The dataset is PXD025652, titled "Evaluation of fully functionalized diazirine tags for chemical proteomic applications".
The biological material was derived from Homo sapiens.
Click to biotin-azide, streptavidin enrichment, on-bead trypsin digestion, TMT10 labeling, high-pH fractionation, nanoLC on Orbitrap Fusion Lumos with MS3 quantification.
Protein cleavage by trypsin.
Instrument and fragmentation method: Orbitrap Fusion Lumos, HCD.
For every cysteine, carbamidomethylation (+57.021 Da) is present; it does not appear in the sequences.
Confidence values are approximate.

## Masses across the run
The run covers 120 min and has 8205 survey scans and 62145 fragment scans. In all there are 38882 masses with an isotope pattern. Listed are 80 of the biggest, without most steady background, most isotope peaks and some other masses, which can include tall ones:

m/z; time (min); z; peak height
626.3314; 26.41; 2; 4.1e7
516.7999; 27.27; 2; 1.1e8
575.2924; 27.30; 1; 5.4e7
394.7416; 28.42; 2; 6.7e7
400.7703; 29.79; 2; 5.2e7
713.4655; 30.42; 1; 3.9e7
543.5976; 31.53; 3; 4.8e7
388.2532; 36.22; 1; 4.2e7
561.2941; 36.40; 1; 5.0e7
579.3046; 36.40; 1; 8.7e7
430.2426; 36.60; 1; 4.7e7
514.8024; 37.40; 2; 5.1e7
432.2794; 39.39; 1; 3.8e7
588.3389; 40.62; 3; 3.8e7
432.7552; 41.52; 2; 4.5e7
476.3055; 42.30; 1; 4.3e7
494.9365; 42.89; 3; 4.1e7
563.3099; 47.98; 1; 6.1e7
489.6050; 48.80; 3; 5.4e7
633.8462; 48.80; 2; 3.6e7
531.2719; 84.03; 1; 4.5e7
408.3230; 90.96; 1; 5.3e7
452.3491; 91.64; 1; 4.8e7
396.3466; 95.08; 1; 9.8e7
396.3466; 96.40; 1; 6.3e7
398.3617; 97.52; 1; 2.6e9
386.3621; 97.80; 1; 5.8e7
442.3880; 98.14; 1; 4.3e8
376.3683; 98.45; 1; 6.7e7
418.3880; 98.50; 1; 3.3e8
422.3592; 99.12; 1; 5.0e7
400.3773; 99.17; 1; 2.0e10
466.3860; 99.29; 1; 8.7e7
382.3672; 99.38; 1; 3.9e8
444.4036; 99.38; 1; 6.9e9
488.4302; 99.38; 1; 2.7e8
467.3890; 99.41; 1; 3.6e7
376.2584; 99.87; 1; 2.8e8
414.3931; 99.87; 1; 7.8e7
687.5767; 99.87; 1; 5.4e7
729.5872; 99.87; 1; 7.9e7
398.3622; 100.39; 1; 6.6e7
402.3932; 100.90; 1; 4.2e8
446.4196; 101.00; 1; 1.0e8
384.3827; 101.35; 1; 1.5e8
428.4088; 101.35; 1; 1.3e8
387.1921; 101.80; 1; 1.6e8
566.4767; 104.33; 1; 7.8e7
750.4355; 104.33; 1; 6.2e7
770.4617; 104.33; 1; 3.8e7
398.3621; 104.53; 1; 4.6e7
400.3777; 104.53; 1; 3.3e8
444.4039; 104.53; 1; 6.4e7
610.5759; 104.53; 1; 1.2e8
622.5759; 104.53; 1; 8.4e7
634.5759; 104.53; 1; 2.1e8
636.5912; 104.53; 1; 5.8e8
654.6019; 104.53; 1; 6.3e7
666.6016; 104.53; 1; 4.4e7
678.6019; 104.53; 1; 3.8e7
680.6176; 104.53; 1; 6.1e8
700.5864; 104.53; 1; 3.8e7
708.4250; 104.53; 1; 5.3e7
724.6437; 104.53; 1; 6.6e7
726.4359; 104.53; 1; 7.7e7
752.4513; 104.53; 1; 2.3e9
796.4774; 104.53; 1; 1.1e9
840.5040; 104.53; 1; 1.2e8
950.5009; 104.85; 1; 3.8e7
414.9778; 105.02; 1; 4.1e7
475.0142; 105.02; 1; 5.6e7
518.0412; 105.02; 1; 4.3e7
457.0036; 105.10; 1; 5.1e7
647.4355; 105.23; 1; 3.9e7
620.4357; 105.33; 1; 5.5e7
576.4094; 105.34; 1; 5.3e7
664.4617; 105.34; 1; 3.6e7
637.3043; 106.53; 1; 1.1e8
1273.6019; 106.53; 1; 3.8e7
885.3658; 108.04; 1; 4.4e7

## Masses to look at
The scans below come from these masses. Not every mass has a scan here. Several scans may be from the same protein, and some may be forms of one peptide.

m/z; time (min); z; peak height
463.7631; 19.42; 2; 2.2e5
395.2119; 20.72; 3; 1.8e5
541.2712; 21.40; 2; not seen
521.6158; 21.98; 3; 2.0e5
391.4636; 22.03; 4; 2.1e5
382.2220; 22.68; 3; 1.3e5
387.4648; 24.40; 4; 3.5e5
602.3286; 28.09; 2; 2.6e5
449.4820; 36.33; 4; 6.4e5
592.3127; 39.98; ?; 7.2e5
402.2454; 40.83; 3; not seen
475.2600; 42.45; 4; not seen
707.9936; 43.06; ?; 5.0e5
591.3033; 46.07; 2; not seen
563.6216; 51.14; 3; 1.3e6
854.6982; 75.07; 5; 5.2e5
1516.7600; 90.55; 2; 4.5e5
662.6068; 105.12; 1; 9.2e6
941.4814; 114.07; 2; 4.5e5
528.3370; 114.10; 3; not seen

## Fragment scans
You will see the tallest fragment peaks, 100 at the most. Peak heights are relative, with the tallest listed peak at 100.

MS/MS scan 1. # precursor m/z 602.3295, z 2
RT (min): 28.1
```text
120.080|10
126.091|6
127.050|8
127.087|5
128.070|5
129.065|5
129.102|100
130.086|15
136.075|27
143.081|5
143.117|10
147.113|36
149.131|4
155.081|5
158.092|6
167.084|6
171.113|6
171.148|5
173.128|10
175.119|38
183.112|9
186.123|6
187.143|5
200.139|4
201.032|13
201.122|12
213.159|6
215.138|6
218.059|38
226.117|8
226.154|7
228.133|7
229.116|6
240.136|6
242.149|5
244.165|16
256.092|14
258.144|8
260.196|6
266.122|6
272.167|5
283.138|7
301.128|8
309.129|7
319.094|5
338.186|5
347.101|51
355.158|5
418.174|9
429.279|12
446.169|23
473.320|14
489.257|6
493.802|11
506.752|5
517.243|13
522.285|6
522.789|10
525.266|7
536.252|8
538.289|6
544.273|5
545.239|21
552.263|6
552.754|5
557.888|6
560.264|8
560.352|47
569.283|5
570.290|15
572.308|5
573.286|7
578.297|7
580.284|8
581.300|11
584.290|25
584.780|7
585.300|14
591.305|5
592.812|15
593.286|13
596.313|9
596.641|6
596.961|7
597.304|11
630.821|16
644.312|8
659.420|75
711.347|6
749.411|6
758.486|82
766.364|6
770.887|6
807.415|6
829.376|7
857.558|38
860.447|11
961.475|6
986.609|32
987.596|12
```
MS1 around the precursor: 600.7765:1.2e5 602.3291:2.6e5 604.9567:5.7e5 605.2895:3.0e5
Peak identities:
158.092	y1-NH3
175.119	y1
218.059	b2
272.167	y5-NH3++
347.101	b3
418.174	a4
429.279	y8++
446.169	b4
473.320	y4
493.802	y9++
517.243	a5
545.239	b5
560.352	y5
644.312	b6
659.420	y6
758.486	y7
857.558	y8
986.609	y9
Proposed sequence: GCEVVVSGKLR
How sure: near certain

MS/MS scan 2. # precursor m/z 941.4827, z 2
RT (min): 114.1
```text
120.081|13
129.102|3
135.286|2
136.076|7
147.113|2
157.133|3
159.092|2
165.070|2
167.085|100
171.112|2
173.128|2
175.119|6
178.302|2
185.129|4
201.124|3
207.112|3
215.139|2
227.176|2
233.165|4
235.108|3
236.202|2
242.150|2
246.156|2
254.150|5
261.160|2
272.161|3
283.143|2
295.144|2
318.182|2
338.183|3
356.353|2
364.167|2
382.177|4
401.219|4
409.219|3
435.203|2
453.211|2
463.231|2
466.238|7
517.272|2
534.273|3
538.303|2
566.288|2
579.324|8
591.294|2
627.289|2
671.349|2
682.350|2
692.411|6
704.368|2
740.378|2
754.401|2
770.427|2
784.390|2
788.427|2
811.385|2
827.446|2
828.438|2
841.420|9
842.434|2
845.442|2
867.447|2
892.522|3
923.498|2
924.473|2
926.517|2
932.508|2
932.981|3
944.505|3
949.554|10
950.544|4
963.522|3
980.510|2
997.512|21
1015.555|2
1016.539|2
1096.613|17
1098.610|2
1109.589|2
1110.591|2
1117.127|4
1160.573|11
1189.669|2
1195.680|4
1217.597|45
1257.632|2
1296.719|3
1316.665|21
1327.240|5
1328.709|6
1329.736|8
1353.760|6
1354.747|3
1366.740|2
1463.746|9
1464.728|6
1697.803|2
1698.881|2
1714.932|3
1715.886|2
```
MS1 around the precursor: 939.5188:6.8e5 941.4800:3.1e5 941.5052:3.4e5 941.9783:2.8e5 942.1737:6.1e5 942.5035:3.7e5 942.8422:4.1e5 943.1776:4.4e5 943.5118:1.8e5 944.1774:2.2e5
Peak identities:
120.081	F immonium
136.076	Y immonium
157.133	a2
175.119	y1
185.129	b2
254.150	b3-H2O
272.161	b3
338.183	y2
364.167	int. SFF-H2O
382.177	int. SFF
401.219	b4-H2O
409.219	y3
538.303	a5
566.288	b5
627.289	y5
704.368	b7-H2O
740.378	y6
841.420	y7
867.447	b8-H2O
924.473	b9-H2O
932.981	p-NH3++
997.512	y9
1160.573	y10
1217.597	y11
1316.665	y12
1463.746	y13
Proposed sequence: ALSFFVGYGVTLSMAYR
How sure: near certain

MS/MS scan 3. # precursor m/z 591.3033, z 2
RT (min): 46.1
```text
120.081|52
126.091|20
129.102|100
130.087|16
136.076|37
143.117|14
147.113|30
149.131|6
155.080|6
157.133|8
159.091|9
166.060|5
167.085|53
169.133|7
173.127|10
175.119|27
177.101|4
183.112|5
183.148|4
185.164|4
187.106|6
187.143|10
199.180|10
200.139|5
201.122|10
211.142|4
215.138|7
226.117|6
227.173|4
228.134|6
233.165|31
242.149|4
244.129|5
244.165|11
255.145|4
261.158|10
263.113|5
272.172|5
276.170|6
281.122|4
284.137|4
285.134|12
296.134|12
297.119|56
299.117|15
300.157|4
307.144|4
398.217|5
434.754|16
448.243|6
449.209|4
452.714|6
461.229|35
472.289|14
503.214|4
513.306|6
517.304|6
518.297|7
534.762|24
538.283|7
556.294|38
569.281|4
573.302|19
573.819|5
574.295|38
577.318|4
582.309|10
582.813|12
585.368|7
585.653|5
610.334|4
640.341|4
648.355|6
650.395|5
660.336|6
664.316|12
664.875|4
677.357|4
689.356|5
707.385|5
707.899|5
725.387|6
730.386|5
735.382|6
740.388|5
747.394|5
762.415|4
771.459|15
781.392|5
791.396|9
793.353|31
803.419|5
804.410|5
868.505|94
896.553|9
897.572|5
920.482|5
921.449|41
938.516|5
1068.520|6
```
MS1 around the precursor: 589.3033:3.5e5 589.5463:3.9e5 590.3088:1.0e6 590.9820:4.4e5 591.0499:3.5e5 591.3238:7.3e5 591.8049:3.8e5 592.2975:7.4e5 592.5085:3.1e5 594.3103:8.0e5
Peak identities:
120.081	F immonium
129.102	y1-H2O
130.087	y1-NH3
147.113	y1
233.165	a2
244.129	y2-H2O
261.158	b2
448.243	y4
452.714	y8-NH3++
461.229	y8++
518.297	b4
534.762	y9++
582.309	p-H2O++
582.813	p-H2O++ 13C
664.316	y6
793.353	y7
920.482	b8
921.449	y8
1068.520	y9
Proposed sequence: LFKESESVDK
How sure: near certain

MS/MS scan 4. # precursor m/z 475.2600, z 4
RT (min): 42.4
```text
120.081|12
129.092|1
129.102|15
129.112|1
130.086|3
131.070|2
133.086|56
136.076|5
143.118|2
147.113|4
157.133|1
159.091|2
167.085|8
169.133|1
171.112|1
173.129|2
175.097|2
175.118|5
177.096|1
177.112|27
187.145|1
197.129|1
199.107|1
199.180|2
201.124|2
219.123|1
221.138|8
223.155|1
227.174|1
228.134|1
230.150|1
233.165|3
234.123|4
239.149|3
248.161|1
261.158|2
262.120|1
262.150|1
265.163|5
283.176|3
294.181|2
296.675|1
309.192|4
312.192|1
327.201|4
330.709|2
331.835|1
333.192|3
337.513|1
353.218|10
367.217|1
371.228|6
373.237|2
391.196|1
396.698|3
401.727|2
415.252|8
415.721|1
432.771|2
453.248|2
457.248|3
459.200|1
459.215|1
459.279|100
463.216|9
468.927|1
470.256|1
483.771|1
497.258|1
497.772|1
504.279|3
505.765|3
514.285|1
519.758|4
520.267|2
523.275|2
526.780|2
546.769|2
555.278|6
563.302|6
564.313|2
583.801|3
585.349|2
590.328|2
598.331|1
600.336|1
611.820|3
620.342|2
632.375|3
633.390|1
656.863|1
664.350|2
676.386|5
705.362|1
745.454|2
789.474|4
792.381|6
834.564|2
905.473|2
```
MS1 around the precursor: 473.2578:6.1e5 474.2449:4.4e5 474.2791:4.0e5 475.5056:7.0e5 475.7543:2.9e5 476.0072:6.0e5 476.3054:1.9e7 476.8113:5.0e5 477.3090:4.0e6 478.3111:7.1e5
Peak identities: no assignments
Proposed sequence: unidentified

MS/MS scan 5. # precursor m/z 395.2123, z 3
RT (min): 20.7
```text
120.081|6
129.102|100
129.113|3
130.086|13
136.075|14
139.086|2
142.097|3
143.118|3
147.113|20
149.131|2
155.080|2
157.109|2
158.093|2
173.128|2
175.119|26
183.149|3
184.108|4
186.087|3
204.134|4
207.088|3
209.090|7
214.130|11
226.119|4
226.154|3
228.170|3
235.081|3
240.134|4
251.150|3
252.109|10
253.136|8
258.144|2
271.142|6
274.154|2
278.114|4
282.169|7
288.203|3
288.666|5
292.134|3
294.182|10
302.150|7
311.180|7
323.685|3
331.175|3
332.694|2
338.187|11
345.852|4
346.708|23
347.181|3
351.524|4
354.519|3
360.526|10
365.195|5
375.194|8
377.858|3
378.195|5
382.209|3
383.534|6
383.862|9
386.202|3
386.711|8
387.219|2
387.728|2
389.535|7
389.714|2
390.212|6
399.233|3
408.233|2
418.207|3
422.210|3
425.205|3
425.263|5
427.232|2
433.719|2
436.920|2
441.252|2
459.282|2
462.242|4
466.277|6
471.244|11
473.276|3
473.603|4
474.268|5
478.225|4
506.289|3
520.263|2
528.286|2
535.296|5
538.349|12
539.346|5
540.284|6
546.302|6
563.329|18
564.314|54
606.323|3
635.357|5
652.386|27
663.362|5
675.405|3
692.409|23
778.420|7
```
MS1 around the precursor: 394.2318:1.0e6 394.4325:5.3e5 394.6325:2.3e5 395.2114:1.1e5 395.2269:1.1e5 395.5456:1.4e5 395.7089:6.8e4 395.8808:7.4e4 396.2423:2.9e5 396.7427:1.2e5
Peak identities:
129.113	R immonium
136.075	Y immonium
157.109	y1-H2O
158.093	y1-NH3
175.119	y1
226.119	b2-NH3
282.169	y4++
302.150	b5-H2O++
323.685	y5-H2O++
332.694	y5++
338.187	y2
389.535	p-NH3+++
389.714	y6++
462.242	y7-H2O++
466.277	y3
471.244	y7++
535.296	y8++
546.302	y4-NH3
563.329	y4
778.420	y6
Proposed sequence: NKYNTPKYR
How sure: near certain

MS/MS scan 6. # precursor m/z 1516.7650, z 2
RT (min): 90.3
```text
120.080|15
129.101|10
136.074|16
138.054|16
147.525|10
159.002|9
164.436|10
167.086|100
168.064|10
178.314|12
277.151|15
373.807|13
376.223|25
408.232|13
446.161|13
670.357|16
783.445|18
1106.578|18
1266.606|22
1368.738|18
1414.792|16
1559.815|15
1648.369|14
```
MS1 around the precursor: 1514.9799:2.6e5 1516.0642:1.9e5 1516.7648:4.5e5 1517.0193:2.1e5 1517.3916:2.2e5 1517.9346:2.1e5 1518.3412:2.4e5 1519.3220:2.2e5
Peak identities:
120.080	F immonium
129.101	y1-H2O
136.074	Y immonium
277.151	b2
376.223	b3
783.445	b6
1106.578	y10
1266.606	y11
Proposed sequence: YLVLFFYPLDFTFVCPTEIVAFSDK picked at isotope +1
How sure: toss-up

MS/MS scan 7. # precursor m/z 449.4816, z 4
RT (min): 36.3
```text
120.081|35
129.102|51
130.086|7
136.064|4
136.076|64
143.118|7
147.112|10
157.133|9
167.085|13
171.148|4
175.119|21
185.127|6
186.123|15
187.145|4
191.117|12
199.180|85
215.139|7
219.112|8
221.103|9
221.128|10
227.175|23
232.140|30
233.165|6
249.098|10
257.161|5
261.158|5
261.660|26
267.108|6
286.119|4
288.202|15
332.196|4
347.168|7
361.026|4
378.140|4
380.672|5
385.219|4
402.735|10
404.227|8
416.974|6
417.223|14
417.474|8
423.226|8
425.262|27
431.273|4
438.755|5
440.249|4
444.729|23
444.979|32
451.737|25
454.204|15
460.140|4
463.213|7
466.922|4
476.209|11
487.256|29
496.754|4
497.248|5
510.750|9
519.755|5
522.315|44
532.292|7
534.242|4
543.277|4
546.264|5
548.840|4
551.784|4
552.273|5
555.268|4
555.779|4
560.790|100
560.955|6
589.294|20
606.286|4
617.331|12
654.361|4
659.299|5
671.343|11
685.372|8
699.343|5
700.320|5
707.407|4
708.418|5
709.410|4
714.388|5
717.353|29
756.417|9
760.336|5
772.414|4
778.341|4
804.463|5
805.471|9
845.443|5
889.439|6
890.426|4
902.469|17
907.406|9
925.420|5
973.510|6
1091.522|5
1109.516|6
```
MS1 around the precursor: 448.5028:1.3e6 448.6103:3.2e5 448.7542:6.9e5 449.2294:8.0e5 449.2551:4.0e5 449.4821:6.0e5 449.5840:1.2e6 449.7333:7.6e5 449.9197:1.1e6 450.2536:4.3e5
Peak identities:
120.081	F immonium
136.076	Y immonium
175.119	y1
261.660	y4++
288.202	y2
425.262	y3
444.979	p-H2O++++
522.315	y4
555.779	b9++
685.372	y5
772.414	y6
Proposed sequence: FMTILCTRSYPHLR
How sure: very likely
Another precursor seems to contribute: LIFAGKQLEDGR, charge 3, m/z 449.58; its peaks: b2 227.175, y2 232.140, y3 347.168, y4 476.209, y5 589.294, y6 717.353, y7 845.443, y8 902.469, y9 973.510

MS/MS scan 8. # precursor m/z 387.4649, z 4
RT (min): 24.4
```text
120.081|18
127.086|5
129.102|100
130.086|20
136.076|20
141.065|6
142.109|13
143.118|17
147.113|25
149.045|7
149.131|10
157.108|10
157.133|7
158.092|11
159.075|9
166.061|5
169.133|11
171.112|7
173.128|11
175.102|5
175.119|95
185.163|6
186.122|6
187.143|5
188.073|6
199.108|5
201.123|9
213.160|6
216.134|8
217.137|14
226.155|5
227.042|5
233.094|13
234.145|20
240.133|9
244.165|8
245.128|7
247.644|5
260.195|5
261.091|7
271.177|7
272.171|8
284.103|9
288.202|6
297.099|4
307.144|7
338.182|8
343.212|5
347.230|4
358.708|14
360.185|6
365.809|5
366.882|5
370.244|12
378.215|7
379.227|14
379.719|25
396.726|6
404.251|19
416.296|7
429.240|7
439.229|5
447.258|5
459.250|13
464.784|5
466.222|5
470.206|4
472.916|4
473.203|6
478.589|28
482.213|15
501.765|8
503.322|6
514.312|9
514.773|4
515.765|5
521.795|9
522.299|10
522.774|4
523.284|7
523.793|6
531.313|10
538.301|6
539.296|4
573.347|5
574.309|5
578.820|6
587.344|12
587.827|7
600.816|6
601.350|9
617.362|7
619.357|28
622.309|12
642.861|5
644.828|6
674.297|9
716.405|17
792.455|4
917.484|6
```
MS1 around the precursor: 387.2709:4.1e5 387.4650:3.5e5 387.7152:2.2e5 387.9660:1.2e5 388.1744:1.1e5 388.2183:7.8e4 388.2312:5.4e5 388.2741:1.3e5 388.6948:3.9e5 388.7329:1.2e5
Peak identities:
129.102	y1-H2O
130.086	y1-NH3
136.076	Y immonium
147.113	y1
216.134	y2-H2O
217.137	a2
234.145	y2
245.128	b2
347.230	y3
404.251	y4
459.250	y8++
478.589	y12+++
503.322	y5
514.773	y9-NH3++
522.774	b8++
523.284	y9++
578.820	y10-NH3++
587.344	y10++
600.816	b10++
617.362	y6
642.861	y11-H2O++
917.484	y8
Proposed sequence: IMEKKYHNVGLSK
How sure: near certain

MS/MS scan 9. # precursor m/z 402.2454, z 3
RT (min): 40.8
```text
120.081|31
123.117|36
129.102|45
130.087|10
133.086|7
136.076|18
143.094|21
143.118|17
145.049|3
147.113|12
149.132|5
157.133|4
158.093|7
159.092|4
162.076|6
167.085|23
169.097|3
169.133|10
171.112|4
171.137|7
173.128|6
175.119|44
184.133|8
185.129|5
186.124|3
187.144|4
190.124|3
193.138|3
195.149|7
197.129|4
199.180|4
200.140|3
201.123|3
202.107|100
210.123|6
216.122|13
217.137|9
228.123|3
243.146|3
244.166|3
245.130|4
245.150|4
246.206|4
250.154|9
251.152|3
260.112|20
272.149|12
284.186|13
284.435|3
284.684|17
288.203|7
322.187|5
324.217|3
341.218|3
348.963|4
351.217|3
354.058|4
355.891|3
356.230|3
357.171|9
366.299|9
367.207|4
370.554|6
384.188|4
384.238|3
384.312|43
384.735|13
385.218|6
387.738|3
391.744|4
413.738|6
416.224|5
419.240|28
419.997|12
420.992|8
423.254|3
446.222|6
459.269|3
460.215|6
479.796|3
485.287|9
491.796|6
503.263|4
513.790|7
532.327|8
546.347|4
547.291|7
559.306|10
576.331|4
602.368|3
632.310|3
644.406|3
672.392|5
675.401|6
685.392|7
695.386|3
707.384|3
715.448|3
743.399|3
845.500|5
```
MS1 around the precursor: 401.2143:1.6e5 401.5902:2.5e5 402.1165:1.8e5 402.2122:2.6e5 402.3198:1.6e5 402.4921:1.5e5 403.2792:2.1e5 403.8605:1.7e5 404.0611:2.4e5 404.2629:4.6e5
Peak identities:
158.093	y1-NH3
175.119	y1
217.137	a2
245.130	b2
288.203	y2
387.738	y6++
423.254	y7++
479.796	y8++
559.306	y4-NH3
576.331	y4
675.401	y5
845.500	y7
Proposed sequence: LMLAVVKCIR picked at isotope +2
How sure: very likely

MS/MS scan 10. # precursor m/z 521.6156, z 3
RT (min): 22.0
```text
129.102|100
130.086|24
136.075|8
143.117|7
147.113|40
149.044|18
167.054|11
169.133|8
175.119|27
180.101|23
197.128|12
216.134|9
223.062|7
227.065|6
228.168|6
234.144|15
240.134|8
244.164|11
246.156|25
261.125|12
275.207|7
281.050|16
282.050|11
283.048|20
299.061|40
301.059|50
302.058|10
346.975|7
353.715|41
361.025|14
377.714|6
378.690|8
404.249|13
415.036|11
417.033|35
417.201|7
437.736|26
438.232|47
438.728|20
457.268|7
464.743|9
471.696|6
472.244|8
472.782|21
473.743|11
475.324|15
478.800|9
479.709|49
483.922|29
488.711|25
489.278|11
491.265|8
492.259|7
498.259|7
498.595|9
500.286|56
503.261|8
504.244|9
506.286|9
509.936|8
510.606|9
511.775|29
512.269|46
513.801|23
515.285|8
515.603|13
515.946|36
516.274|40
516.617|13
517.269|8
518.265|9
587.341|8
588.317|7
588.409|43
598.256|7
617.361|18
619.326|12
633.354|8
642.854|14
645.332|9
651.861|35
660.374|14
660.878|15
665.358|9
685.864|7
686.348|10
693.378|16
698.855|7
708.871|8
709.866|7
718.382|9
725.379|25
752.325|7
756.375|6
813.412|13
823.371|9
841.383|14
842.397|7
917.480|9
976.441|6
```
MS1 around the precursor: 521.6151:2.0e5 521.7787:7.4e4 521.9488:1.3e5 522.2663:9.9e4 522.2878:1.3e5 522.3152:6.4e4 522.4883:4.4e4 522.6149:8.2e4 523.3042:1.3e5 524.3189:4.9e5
Against scan 8, this peptide measures about 15.99 Da heavier. Recurring here: that scan's y1, y2, y4, y6, y8 and y10++. Moved by the same mass, divided by the ion's charge: scan 8's b2 to 261.125, y12+++ to 483.922.
Peak identities:
129.102	y1-H2O
130.086	y1-NH3
136.075	Y immonium
147.113	y1
197.128	b2-CH4SO
216.134	y2-H2O
234.144	y2
261.125	b2
377.714	y7++
404.249	y4
464.743	b7-H2O++
473.743	b7++
483.922	y12+++
500.286	p-CH4SO+++
515.946	p-NH3+++
518.265	b4
587.341	y10++
617.361	y6
642.854	y11-H2O++
651.861	y11++
665.358	b11++
693.378	y12-CH4SO++
708.871	b12++
725.379	y12++
917.480	y8
Proposed sequence: IM(ox)EKKYHNVGLSK
How sure: near certain

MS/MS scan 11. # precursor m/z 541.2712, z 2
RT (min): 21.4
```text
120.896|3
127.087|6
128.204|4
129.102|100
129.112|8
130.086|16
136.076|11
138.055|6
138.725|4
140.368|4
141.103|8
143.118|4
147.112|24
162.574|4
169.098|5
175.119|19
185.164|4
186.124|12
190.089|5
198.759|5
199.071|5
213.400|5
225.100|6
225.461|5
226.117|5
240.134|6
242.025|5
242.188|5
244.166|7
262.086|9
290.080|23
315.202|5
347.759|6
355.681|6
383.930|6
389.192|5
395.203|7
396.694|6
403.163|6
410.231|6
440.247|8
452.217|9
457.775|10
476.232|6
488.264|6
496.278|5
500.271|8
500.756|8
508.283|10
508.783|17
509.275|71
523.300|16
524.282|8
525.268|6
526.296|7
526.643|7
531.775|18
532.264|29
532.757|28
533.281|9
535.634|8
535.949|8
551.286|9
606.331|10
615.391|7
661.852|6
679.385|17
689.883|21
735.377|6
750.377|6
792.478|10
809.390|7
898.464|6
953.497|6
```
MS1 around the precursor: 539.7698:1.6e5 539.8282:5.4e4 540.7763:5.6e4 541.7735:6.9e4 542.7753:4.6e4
Peak identities:
129.102	y1-H2O
130.086	y1-NH3
147.112	y1
262.086	a2
290.080	b2
403.163	b3
452.217	y4
509.275	p-CH4SO++
532.264	p-H2O++
532.757	p-NH3++
533.281	y5-H2O
551.286	y5
679.385	y6
Proposed sequence: CEIKVAM(ox)SK
How sure: near certain

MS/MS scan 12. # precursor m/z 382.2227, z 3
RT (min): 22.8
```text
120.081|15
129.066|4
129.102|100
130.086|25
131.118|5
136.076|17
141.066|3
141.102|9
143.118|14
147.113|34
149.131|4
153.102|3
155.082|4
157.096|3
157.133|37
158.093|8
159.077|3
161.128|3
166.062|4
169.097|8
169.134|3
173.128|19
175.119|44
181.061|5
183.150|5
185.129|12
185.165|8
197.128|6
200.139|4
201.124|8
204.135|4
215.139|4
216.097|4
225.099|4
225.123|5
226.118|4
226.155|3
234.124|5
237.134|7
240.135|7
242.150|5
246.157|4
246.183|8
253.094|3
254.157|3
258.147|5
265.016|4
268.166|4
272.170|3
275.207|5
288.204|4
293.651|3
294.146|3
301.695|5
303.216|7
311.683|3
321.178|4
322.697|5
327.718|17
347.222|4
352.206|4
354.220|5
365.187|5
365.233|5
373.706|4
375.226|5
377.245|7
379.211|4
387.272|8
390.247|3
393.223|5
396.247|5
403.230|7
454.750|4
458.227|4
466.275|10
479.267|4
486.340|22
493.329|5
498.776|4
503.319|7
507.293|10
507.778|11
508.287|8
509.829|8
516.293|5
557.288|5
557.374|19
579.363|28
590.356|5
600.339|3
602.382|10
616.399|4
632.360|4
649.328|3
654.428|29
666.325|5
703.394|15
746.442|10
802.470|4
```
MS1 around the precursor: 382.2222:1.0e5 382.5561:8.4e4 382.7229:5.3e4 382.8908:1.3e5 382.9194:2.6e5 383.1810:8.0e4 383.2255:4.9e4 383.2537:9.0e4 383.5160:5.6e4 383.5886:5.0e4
Peak identities:
129.102	y1-H2O
130.086	y1-NH3
147.113	y1
225.123	b2-NH3
242.150	b2
246.183	y2
352.206	y6++
375.226	y3
393.223	y7-NH3++
503.319	y4
507.293	y9-H2O++
507.778	y9-NH3++
516.293	y9++
632.360	y5
703.394	y6
802.470	y7
Proposed sequence: LQTVAEKEVK
How sure: near certain
Another precursor seems to contribute: KKVHPAVVIR, charge 3, m/z 382.92; its peaks: y1 175.119, y2 288.204, y3 387.272, y4 486.340, b4 493.329, y5 557.374, y6 654.428

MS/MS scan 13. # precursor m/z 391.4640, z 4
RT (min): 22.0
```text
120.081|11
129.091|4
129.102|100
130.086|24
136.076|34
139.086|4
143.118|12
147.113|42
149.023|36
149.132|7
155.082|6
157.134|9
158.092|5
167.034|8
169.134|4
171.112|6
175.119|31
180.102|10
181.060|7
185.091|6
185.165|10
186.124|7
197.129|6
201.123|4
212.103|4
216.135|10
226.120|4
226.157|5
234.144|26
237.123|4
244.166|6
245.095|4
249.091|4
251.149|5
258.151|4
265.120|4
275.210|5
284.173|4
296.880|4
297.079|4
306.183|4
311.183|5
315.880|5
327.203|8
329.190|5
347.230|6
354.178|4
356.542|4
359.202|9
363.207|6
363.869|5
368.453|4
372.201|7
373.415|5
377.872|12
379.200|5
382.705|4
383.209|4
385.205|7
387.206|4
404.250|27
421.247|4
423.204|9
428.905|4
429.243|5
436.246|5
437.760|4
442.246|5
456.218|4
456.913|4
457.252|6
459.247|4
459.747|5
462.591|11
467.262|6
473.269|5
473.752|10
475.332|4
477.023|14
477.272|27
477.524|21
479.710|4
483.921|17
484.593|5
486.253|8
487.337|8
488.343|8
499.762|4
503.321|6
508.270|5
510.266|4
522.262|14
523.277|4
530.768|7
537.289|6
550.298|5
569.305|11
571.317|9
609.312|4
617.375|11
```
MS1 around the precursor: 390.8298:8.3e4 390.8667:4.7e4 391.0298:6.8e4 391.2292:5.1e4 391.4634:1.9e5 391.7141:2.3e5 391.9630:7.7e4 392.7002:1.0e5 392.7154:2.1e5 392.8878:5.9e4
The same neutral mass as scan 10, in a different charge state and at about the same time. The peaks in common include that scan's b7++, y1, y2, y4 and y12+++.
Peak identities:
129.102	y1-H2O
130.086	y1-NH3
136.076	Y immonium
147.113	y1
197.129	b2-CH4SO
216.135	y2-H2O
234.144	y2
347.230	y3
354.178	b8+++
387.206	b9+++
404.250	y4
459.247	y8++
473.752	b7++
483.921	y12+++
503.321	y5
522.262	b8-NH3++
530.768	b8++
Proposed sequence: IM(ox)EKKYHNVGLSK
How sure: near certain

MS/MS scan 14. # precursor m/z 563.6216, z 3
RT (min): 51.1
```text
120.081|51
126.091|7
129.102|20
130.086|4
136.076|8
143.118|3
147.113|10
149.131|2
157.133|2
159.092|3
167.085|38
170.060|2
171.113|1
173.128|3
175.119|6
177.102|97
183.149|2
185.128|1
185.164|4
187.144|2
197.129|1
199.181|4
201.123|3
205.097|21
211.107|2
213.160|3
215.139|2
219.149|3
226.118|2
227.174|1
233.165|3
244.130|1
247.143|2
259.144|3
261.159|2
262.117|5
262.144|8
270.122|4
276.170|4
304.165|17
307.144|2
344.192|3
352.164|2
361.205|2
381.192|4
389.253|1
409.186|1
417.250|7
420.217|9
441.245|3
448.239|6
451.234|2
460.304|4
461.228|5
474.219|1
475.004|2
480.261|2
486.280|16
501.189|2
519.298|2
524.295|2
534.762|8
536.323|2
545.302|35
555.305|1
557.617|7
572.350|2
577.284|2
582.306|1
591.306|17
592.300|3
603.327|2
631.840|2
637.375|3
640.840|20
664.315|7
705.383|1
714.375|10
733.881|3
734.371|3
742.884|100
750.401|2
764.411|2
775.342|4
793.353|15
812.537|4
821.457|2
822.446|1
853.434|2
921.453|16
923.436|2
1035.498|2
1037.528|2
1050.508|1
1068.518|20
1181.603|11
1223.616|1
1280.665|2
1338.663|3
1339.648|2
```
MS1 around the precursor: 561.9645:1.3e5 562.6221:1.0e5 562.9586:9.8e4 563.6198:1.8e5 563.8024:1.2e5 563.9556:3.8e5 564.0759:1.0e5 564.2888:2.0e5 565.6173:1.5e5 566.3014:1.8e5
Relative to scan 3, this peptide measures about 507.25 Da heavier. Shared peaks include that scan's y1, y4, y6, y7, y8, y8++, y9 and y9++.
Peak identities:
120.081	F immonium
129.102	y1-H2O
130.086	y1-NH3
147.113	y1
177.102	a2
185.164	int. VL-CO
205.097	b2
213.160	int. VL
219.149	int. FV-CO
233.165	int. LF-CO
244.130	y2-H2O
247.143	int. FV
261.159	int. LF
262.117	b3
276.170	int. FK
304.165	int. GFV
352.164	int. FGF
361.205	y3
381.192	a4
389.253	int. LFK
409.186	b4
417.250	int. GFVL
448.239	y4
451.234	int. FGFV
461.228	y8++
474.219	int. KESE
534.762	y9++
557.617	p-H2O+++
577.284	y5
582.306	y10-H2O++
591.306	y10++
603.327	b6-H2O
631.840	y11-H2O++
640.840	y11++
664.315	y6
733.881	y13-H2O++
734.371	y13-NH3++
742.884	y13++
750.401	b7-H2O
775.342	y7-H2O
793.353	y7
921.453	y8
1050.508	y9-H2O
1068.518	y9
1181.603	y10
1223.616	b11-H2O
1280.665	y11
Proposed sequence: GFGFVLFKESESVDK
How sure: near certain

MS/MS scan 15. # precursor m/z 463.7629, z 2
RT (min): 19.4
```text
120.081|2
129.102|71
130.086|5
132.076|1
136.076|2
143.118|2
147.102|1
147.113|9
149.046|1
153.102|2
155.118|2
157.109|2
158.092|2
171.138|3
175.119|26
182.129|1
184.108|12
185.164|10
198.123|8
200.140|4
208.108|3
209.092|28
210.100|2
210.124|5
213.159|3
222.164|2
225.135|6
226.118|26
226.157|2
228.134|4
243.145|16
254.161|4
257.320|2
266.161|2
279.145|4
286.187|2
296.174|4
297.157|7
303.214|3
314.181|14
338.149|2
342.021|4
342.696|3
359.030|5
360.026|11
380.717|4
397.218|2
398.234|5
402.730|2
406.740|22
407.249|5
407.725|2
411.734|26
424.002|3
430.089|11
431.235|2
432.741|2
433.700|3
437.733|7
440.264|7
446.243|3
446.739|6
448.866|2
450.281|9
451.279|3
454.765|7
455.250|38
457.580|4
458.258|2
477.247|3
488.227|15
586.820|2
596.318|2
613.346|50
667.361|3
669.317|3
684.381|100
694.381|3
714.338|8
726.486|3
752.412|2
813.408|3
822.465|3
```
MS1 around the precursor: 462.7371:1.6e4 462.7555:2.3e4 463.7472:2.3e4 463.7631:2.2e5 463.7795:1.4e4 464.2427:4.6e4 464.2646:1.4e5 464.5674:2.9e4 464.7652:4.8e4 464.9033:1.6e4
Peak identities:
120.081	F immonium
136.076	Y immonium
157.109	y1-H2O
158.092	y1-NH3
175.119	y1
200.140	int. KA
225.135	b2-H2O
226.118	b2-NH3
243.145	b2
286.187	a3
296.174	b3-H2O
297.157	b3-NH3
303.214	y2
314.181	b3
342.696	y5++
398.234	y6-NH3++
406.740	y6++
450.281	y3
454.765	p-H2O++
455.250	p-NH3++
477.247	b4
596.318	y4-NH3
613.346	y4
667.361	y5-NH3
684.381	y5
752.412	b6
Proposed sequence: NKAYFKR
How sure: near certain

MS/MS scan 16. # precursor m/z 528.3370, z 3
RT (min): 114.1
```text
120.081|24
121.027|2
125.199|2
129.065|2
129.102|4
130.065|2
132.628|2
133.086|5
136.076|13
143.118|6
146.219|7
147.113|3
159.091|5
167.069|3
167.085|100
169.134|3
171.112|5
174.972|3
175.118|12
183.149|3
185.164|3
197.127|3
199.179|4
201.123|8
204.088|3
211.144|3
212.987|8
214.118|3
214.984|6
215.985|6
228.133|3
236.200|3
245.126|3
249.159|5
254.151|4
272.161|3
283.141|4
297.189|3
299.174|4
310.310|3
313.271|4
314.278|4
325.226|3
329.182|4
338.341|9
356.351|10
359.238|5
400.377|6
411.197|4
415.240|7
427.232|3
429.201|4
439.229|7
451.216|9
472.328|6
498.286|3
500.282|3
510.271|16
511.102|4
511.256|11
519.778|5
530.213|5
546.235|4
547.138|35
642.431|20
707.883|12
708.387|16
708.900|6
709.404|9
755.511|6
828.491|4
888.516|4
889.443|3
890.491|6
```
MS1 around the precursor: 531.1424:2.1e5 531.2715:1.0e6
Peak identities:
120.081	F immonium
143.118	a2
171.112	b2
175.118	y1
359.238	y3
472.328	y4
642.431	y6
755.511	y7
828.491	b9
Proposed sequence: LGVIGFAGLIGLLLAR
How sure: very likely

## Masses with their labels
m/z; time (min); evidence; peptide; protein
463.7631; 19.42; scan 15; NKAYFKR; RPL5
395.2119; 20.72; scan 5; NKYNTPKYR; RPL5
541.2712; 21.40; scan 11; CEIKVAM(ox)SK; HNRNPD
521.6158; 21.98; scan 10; IM(ox)EKKYHNVGLSK; HNRNPD
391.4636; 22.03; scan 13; IM(ox)EKKYHNVGLSK; HNRNPD
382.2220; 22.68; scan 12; LQTVAEKEVK; DDB1
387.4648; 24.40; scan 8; IMEKKYHNVGLSK; HNRNPD
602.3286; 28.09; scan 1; GCEVVVSGKLR; RPS3
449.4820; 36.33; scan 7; FMTILCTRSYPHLR; ANXA6
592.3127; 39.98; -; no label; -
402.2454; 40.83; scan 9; LMLAVVKCIR picked at isotope +2; ANXA6
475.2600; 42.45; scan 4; no label; -
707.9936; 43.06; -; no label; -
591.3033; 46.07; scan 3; LFKESESVDK; HNRNPD
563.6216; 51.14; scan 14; GFGFVLFKESESVDK; HNRNPD
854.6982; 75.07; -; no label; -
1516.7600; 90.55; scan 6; YLVLFFYPLDFTFVCPTEIVAFSDK picked at isotope +1 (uncertain); PRDX3, if the peptide is right
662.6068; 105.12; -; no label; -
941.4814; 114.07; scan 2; ALSFFVGYGVTLSMAYR; MGST1
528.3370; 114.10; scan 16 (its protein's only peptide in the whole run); LGVIGFAGLIGLLLAR; APOO (rests on one peptide)

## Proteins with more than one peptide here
- Scans 3, 8, 10, 11, 13 and 14: 4 peptides of Heterogeneous nuclear ribonucleoprotein D0 (HNRNPD, Q14103). These scans cover residues 139-153 and 239-260 of its 355 residues.
- Scans 5 and 15: 2 peptides of Large ribosomal subunit protein uL18 (RPL5, P46777). These scans cover residues 9-15 and 42-50 of its 297 residues.
- Scans 7 and 9: 2 peptides of Annexin A6 (ANXA6, P08133). These scans cover residues 241-250 and 547-560 of its 673 residues.